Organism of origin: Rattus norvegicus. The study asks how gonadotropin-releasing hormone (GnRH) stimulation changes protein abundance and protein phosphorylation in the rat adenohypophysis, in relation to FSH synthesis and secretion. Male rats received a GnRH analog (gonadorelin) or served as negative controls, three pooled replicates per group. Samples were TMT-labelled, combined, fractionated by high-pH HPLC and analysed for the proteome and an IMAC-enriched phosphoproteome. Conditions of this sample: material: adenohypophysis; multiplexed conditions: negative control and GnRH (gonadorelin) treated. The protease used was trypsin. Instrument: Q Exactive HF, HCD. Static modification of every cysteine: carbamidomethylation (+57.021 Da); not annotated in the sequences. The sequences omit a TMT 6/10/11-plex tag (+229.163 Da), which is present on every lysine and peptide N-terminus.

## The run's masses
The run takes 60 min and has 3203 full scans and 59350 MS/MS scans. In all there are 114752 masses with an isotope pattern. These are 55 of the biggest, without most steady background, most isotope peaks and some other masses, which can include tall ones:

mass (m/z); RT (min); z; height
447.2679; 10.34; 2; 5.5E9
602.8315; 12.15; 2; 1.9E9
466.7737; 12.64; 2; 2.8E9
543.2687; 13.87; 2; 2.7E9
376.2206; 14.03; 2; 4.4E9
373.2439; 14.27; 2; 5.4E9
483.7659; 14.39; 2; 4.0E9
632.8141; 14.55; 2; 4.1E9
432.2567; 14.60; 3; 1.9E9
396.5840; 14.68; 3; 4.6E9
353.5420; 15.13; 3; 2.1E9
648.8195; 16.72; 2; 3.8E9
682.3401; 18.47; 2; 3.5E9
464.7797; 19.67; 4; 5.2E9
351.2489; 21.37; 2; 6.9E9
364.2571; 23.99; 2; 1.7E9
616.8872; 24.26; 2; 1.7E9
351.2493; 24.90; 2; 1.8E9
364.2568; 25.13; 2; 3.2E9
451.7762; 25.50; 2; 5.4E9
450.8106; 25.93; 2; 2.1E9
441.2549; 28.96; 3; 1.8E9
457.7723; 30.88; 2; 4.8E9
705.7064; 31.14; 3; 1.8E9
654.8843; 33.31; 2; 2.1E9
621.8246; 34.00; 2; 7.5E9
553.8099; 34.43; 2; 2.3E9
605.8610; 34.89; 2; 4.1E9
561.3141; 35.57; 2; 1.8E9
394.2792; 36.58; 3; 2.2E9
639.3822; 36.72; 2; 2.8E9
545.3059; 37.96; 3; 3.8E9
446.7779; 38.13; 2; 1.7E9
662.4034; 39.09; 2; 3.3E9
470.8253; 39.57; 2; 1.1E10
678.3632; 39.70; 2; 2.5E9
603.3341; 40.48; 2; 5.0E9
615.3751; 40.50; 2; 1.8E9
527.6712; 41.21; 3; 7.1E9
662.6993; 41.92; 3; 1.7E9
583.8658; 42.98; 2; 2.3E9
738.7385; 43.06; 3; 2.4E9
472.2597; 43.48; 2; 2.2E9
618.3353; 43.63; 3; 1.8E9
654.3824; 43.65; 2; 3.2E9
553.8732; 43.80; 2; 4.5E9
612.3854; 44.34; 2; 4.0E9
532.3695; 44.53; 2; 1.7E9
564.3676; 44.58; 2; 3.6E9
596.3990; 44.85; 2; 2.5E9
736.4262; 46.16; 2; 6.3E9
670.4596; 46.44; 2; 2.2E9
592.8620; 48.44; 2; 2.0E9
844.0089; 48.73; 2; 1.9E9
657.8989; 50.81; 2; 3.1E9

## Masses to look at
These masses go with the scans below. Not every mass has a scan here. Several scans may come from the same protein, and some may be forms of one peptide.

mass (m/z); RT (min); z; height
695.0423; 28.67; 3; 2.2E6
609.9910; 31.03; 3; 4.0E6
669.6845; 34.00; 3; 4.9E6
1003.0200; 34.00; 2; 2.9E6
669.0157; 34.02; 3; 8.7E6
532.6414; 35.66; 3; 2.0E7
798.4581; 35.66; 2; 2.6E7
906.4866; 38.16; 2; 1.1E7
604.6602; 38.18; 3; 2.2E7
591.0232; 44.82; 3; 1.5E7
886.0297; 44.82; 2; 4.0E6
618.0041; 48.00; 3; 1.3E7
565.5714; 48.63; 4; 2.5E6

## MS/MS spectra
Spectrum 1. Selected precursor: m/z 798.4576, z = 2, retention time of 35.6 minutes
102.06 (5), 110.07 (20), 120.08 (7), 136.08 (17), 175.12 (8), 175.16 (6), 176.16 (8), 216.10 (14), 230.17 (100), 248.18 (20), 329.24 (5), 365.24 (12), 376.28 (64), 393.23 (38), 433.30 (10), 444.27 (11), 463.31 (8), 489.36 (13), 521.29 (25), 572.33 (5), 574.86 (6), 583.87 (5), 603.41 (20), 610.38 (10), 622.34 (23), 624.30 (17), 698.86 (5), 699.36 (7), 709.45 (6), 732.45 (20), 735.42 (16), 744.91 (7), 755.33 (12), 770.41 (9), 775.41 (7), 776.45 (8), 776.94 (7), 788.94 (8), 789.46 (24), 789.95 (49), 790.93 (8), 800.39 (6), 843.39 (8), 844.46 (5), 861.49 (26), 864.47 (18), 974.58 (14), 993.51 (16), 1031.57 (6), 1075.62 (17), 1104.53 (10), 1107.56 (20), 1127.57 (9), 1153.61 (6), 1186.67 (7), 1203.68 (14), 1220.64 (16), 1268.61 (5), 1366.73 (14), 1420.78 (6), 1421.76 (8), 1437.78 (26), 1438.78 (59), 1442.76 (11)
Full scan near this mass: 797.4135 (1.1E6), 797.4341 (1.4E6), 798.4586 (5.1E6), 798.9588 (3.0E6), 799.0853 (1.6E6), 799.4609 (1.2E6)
Fragment matches: {"376.28": "y1", "489.36": "y2", "603.41": "y3", "732.45": "y4", "861.49": "y5", "974.58": "y6", "1075.62": "y7", "1203.68": "y8", "393.23": "b1", "521.29": "b2", "622.34": "b3", "735.42": "b4", "864.47": "b5", "993.51": "b6", "1107.56": "b7", "1220.64": "b8", "844.46": "y5-NH3", "365.24": "a1", "789.46": "precursor-H2O++", "789.95": "precursor-NH3++", "102.06": "Imm-E", "136.08": "Imm-Y", "230.17": "cleaved tag"}
Suggested sequence: YQTIEENIK
Probability: 99%
From: Integral membrane protein 2B (Itm2b, Q5XIE8)

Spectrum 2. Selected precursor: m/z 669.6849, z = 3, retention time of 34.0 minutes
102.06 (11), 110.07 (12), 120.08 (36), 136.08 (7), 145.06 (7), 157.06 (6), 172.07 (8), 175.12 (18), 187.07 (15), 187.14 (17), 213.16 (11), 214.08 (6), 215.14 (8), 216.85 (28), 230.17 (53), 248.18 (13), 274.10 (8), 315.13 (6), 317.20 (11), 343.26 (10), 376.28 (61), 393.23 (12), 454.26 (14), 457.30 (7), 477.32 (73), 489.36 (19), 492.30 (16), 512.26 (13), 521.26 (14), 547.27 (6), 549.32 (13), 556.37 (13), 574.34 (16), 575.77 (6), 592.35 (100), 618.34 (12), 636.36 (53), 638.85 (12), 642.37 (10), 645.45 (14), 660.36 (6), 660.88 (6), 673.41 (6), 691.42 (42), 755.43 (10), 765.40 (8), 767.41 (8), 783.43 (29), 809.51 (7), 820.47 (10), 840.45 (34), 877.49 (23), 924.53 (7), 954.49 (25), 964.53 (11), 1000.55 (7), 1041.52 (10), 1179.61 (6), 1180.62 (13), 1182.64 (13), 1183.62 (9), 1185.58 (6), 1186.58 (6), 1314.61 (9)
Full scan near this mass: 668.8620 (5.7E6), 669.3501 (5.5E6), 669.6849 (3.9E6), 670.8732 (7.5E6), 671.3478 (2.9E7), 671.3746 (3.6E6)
Fragment matches: {"376.28": "y1", "477.32": "y2", "592.35": "y3", "691.42": "y4", "820.47": "y5", "877.49": "y6", "393.23": "b1", "492.30": "b2", "549.32": "b3", "636.36": "b4", "783.43": "b5", "840.45": "b6", "954.49": "b7", "1041.52": "b8", "1185.58": "b10", "1314.61": "b11", "574.34": "y3-H2O", "673.41": "y4-H2O", "618.34": "b4-H2O", "755.43": "a5", "145.06": "internal-GS", "172.07": "internal-GN", "187.07": "internal-GE", "274.10": "internal-SGE", "102.06": "Imm-E", "120.08": "Imm-F", "136.08": "Imm-Y", "230.17": "cleaved tag", "1186.58": "b10 isotope"}
Suggested sequence: YVGSFGNSSGEVDTK isolated at M+2
Probability: 99%
From: CWF19-like protein 1 (Cwf19l1, A6JHE9)

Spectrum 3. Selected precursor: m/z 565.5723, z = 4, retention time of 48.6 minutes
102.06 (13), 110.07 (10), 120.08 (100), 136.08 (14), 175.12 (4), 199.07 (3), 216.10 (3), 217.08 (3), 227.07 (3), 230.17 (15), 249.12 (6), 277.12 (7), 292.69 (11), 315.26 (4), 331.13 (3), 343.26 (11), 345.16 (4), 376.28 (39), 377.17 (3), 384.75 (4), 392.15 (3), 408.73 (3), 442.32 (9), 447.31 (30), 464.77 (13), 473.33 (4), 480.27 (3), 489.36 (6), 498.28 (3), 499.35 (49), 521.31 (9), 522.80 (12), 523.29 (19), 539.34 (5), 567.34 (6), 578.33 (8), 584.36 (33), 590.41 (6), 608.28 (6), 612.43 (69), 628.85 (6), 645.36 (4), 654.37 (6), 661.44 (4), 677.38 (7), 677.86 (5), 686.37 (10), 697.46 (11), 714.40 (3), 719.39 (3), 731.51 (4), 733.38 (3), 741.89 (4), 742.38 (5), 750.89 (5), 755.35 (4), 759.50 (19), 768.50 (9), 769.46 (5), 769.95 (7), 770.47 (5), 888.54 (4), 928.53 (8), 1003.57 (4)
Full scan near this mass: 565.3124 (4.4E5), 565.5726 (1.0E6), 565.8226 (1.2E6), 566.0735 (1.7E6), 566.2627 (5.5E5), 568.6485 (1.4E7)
Fragment matches: {"376.28": "y1", "759.50": "y4", "888.54": "y5", "1003.57": "y6", "343.26": "b1", "315.26": "a1", "102.06": "Imm-E", "230.17": "cleaved tag"}
Suggested sequence: ILDSVGIEAEDERLNK
Probability: 60%
From: Large ribosomal subunit protein P2 (Rplp2l3, D3ZN03), if the peptide is right

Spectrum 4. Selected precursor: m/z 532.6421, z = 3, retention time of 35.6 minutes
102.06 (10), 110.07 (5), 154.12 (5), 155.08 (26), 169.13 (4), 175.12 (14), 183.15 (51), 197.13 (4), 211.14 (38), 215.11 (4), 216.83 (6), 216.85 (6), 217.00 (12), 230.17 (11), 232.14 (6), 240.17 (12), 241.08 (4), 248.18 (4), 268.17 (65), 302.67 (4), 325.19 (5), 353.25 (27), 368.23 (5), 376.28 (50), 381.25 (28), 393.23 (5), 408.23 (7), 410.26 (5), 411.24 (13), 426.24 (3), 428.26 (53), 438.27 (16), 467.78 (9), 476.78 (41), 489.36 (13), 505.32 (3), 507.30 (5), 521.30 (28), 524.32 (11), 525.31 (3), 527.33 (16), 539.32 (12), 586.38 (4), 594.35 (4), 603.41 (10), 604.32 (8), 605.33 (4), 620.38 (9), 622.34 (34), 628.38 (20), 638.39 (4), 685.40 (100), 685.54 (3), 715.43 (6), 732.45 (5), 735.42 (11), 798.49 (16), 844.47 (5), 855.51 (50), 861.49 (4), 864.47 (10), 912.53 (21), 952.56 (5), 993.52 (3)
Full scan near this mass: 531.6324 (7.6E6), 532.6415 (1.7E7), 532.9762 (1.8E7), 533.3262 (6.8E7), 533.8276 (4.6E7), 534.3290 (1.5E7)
The same neutral mass as scan 1, in a different charge state and at about the same time. The peaks in common include scan 1's b4, b5, b6, y1, y2, y3, y4 and y5.
Fragment matches: {"376.28": "y1", "489.36": "y2", "603.41": "y3", "732.45": "y4", "861.49": "y5", "393.23": "b1", "622.34": "b3", "735.42": "b4", "864.47": "b5", "993.52": "b6", "586.38": "y3-NH3", "844.47": "y5-NH3", "102.06": "Imm-E", "230.17": "cleaved tag"}
Suggested sequence: YQTIEENIK
Probability: 99%
From: Integral membrane protein 2B (Itm2b, Q5XIE8)

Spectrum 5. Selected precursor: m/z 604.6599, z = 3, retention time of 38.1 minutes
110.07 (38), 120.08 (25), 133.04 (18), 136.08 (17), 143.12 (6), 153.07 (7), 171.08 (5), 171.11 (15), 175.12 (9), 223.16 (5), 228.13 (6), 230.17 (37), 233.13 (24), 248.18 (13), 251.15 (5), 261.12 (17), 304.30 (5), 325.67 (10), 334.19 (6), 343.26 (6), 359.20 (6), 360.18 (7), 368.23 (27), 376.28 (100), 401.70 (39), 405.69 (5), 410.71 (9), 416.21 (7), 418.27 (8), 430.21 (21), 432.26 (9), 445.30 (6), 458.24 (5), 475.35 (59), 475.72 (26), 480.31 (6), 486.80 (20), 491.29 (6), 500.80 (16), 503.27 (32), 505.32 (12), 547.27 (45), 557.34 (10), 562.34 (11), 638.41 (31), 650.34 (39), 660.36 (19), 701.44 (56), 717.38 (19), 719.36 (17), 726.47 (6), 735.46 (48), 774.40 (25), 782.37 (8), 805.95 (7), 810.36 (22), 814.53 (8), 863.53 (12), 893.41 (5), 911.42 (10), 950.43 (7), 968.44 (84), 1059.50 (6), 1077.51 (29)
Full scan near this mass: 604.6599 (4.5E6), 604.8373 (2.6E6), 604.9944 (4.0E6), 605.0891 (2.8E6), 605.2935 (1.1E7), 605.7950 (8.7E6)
Fragment matches: {"376.28": "y1", "475.35": "y2", "638.41": "y3", "735.46": "y4", "368.23": "y4++", "547.27": "b3", "660.36": "b4", "717.38": "b5", "774.40": "b6", "1077.51": "b9", "1059.50": "b9-H2O", "228.13": "internal-IGG", "136.08": "Imm-Y", "230.17": "cleaved tag"}
Suggested sequence: AMDIGGTSDPYVK
Probability: 99%
From: Synaptotagmin-7 (Syt7, Q62747)

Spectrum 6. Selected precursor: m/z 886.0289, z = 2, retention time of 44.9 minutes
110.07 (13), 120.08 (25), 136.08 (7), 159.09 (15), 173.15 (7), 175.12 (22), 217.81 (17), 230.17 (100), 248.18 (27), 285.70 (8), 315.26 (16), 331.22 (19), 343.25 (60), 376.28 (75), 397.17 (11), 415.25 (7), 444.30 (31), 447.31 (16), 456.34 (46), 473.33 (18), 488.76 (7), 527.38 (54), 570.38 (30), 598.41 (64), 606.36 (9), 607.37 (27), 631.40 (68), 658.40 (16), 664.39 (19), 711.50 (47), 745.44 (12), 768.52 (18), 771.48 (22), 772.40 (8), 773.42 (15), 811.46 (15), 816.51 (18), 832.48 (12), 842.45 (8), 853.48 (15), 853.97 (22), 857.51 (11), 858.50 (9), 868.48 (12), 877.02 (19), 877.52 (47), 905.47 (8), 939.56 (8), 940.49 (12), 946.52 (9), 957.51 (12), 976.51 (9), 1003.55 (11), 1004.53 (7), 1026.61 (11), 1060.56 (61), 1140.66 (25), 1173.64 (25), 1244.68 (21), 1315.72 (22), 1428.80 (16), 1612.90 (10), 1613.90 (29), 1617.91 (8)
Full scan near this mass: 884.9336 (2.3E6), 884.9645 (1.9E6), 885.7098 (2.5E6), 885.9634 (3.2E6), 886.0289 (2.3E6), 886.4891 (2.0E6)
Fragment matches: {"376.28": "y1", "447.31": "y2", "631.40": "y4", "745.44": "y5", "946.52": "y7", "1003.55": "y8", "1060.56": "y9", "1173.64": "y10", "1244.68": "y11", "1315.72": "y12", "1428.80": "y13", "343.25": "b1", "456.34": "b2", "527.38": "b3", "598.41": "b4", "711.50": "b5", "768.52": "b6", "1026.61": "b9", "1140.66": "b10", "315.26": "a1", "877.02": "precursor-H2O++", "877.52": "precursor-NH3++", "230.17": "cleaved tag"}
Suggested sequence: LLAALGGNSNPSAK
Probability: 99%
From: Large ribosomal subunit protein P2 (Rplp2l3, D3ZN03)

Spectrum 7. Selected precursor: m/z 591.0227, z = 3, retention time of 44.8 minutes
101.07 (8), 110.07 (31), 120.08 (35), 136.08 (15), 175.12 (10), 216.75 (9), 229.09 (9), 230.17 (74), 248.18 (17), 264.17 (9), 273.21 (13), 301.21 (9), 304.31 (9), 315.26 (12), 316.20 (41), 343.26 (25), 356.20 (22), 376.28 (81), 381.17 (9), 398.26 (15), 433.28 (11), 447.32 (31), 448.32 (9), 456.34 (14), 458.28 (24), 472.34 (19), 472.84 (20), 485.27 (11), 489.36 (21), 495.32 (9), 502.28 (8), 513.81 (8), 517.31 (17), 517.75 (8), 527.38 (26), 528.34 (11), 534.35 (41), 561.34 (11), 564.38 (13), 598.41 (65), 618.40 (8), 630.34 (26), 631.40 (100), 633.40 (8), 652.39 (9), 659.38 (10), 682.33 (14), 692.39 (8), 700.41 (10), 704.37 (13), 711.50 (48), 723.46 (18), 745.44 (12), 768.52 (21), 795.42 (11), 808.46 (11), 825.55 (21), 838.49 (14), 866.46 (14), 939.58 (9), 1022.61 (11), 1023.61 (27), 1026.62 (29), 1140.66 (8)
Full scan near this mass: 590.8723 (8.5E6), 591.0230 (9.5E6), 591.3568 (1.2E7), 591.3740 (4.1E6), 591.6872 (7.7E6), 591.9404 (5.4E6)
The same neutral mass as scan 6, at another charge and at about the same time. Shared peaks include scan 6's b5, b6, b9, b10, y1, y2, y4 and y5.
Fragment matches: {"376.28": "y1", "447.32": "y2", "534.35": "y3", "631.40": "y4", "316.20": "y4++", "745.44": "y5", "343.26": "b1", "456.34": "b2", "527.38": "b3", "598.41": "b4", "711.50": "b5", "768.52": "b6", "825.55": "b7", "939.58": "b8", "1026.62": "b9", "1140.66": "b10", "315.26": "a1", "229.09": "internal-GGN", "230.17": "cleaved tag"}
Suggested sequence: LLAALGGNSNPSAK
Probability: 99%
From: Large ribosomal subunit protein P2 (Rplp2l3, D3ZN03)

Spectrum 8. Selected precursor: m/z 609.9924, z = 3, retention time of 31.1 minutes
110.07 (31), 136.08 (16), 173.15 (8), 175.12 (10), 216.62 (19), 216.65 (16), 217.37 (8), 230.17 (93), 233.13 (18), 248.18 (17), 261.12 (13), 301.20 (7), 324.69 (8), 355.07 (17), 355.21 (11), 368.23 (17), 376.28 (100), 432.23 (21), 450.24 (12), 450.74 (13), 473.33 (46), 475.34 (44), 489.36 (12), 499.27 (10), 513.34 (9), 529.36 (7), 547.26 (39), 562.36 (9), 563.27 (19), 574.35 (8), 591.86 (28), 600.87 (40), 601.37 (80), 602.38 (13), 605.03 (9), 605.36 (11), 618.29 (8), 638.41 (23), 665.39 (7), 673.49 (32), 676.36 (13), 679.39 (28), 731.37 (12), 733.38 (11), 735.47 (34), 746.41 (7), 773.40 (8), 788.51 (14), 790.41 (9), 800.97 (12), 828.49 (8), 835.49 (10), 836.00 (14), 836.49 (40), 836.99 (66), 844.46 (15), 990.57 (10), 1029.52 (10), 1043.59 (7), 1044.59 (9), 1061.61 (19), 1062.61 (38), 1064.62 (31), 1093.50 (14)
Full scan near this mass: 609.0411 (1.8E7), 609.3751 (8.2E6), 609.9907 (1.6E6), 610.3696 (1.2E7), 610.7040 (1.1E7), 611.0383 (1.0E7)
Relative to scan 5, the neutral mass is about 16.00 Da heavier. Shared peaks include scan 5's y1, y2, y3, y4 and y4++. Moved by the same mass: that scan's b3 to 563.27, b4 to 676.36, b5 to 733.38, b6 to 790.41, b9 to 1093.50.
Fragment matches: {"376.28": "y1", "475.34": "y2", "638.41": "y3", "735.47": "y4", "368.23": "y4++", "563.27": "b3", "676.36": "b4", "733.38": "b5", "790.41": "b6", "1093.50": "b9", "499.27": "b3-CH4SO", "136.08": "Imm-Y", "230.17": "cleaved tag"}
Suggested sequence: AM[+15.9949]DIGGTSDPYVK
Probability: 99%
From: Synaptotagmin-7 (Syt7, Q62747)

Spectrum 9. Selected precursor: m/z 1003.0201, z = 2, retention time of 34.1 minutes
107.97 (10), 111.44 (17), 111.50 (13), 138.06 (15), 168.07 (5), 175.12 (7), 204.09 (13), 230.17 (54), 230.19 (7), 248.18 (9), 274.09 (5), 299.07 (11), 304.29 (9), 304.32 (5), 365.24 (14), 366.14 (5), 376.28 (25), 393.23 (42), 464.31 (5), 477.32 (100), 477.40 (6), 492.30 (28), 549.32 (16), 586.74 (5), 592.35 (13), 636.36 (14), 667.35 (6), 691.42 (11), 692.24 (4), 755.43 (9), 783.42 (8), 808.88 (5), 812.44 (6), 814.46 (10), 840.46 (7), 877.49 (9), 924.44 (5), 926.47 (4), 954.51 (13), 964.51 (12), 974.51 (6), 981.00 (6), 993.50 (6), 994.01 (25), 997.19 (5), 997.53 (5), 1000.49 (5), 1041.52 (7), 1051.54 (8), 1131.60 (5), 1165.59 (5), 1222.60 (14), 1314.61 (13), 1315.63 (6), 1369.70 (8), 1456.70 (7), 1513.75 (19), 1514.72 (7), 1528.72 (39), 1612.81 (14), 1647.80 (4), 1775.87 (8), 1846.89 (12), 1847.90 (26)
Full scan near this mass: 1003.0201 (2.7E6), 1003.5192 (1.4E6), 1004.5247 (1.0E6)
Fragment matches: {"376.28": "y1", "477.32": "y2", "592.35": "y3", "691.42": "y4", "877.49": "y6", "964.51": "y7", "1051.54": "y8", "1165.59": "y9", "1222.60": "y10", "1369.70": "y11", "1456.70": "y12", "1513.75": "y13", "1612.81": "y14", "393.23": "b1", "492.30": "b2", "549.32": "b3", "636.36": "b4", "783.42": "b5", "840.46": "b6", "1041.52": "b8", "1314.61": "b11", "1528.72": "b13", "365.24": "a1", "464.31": "a2", "755.43": "a5", "994.01": "precursor-H2O++", "230.17": "cleaved tag"}
Suggested sequence: YVGSFGNSSGEVDTK
Probability: 99%
From: CWF19-like protein 1 (Cwf19l1, A6JHE9)

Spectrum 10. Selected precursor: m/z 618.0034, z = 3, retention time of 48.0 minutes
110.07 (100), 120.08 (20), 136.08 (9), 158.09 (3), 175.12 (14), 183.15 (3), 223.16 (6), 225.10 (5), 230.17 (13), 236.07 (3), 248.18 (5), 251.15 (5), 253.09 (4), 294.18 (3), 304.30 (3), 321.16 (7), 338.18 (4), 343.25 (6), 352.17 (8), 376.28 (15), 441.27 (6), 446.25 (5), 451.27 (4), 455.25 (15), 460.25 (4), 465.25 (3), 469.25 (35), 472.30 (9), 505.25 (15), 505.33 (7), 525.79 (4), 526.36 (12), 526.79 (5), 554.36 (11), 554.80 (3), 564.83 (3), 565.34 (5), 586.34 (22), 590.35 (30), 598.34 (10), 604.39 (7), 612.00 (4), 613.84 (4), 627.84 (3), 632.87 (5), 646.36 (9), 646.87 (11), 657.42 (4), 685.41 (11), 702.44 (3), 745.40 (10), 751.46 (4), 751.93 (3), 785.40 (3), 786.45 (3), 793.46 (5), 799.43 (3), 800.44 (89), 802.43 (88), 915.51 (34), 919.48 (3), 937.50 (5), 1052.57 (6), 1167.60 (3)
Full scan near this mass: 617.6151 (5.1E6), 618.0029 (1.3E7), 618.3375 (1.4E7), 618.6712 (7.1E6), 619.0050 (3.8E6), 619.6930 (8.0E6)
Fragment matches: {"175.12": "y1", "338.18": "y2", "451.27": "y3", "598.34": "y4", "745.40": "y5", "802.43": "y6", "915.51": "y7", "1052.57": "y8", "526.79": "y8++", "1167.60": "y9", "343.25": "b1", "472.30": "b2", "586.34": "b3", "685.41": "b4", "800.44": "b5", "937.50": "b6", "469.25": "b6++", "525.79": "b7++", "627.84": "b9++", "158.09": "y1-NH3", "321.16": "y2-NH3", "785.40": "y6-NH3", "919.48": "b6-H2O", "460.25": "b6-H2O++", "657.42": "a4", "612.00": "precursor-H2O+++", "223.16": "internal-HL-CO", "225.10": "internal-DH-CO", "251.15": "internal-HL", "253.09": "internal-DH", "352.17": "internal-GFF", "465.25": "internal-VDHL", "110.07": "Imm-H", "120.08": "Imm-F", "136.08": "Imm-Y", "230.17": "cleaved tag"}
Suggested sequence: IENVDHLGFFIYR
Probability: 99%
From: Integral membrane protein 2B (Itm2b, Q5XIE8)

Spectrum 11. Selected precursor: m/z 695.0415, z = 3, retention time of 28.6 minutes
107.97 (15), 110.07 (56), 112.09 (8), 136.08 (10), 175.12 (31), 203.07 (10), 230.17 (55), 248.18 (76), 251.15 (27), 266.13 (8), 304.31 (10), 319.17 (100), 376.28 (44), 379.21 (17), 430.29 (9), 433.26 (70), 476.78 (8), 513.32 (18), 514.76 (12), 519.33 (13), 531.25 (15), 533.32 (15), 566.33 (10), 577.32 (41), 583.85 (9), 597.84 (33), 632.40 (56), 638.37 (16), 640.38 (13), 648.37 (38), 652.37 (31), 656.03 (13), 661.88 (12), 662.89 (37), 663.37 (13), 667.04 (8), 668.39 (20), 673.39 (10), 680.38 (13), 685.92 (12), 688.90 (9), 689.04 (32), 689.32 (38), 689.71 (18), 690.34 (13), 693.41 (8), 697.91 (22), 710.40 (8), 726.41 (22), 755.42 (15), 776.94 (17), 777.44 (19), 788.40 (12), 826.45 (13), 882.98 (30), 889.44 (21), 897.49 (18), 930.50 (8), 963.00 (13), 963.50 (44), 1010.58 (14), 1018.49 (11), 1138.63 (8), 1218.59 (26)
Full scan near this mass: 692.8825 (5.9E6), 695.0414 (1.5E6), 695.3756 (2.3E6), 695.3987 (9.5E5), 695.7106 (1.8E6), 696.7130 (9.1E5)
Fragment matches: {"175.12": "y1", "319.17": "y3", "531.25": "y5", "266.13": "y5++", "689.32": "y7", "788.40": "y8", "889.44": "y9", "1018.49": "y10", "1218.59": "y12", "433.26": "b3++", "476.78": "b4++", "533.32": "b5++", "597.84": "b6++", "648.37": "b7++", "697.91": "b8++", "726.41": "b9++", "776.94": "b10++", "882.98": "b12++", "688.90": "b8-H2O++", "689.04": "precursor-H2O+++", "112.09": "Imm-R-NH3", "136.08": "Imm-Y", "230.17": "cleaved tag", "777.44": "b10++ isotope"}
Suggested sequence: YKN[+0.9840]SLETVGTPDSGR
Probability: 98%
From: Synaptotagmin-7 (Syt7, Q62747)

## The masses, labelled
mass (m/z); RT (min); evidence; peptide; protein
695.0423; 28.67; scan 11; YKN[+0.9840]SLETVGTPDSGR; Syt7
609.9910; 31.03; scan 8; AM[+15.9949]DIGGTSDPYVK; Syt7
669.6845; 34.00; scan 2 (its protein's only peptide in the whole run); YVGSFGNSSGEVDTK isolated at M+2; Cwf19l1 (rests on one peptide)
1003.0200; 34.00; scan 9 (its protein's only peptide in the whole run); YVGSFGNSSGEVDTK; Cwf19l1 (rests on one peptide)
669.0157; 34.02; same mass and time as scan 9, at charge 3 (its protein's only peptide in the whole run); YVGSFGNSSGEVDTK; Cwf19l1 (rests on one peptide)
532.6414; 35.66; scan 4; YQTIEENIK; Itm2b
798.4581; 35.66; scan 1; YQTIEENIK; Itm2b
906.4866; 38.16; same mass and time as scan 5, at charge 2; AMDIGGTSDPYVK; Syt7
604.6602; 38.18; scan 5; AMDIGGTSDPYVK; Syt7
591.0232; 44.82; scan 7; LLAALGGNSNPSAK; Rplp2l3
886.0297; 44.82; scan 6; LLAALGGNSNPSAK; Rplp2l3
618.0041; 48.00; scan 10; IENVDHLGFFIYR; Itm2b
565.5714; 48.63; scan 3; ILDSVGIEAEDERLNK (uncertain); Rplp2l3, if the peptide is right

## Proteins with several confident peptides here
- Scans 1, 4 and 10: 2 peptides of Integral membrane protein 2B (Itm2b, Q5XIE8). These scans cover residues 112-120 and 209-221 of its 266 residues.
- Scans 5, 8 and 11: 2 peptides of Synaptotagmin-7 (Syt7, Q62747). These scans cover residues 49-63 and 295-307 of its 403 residues.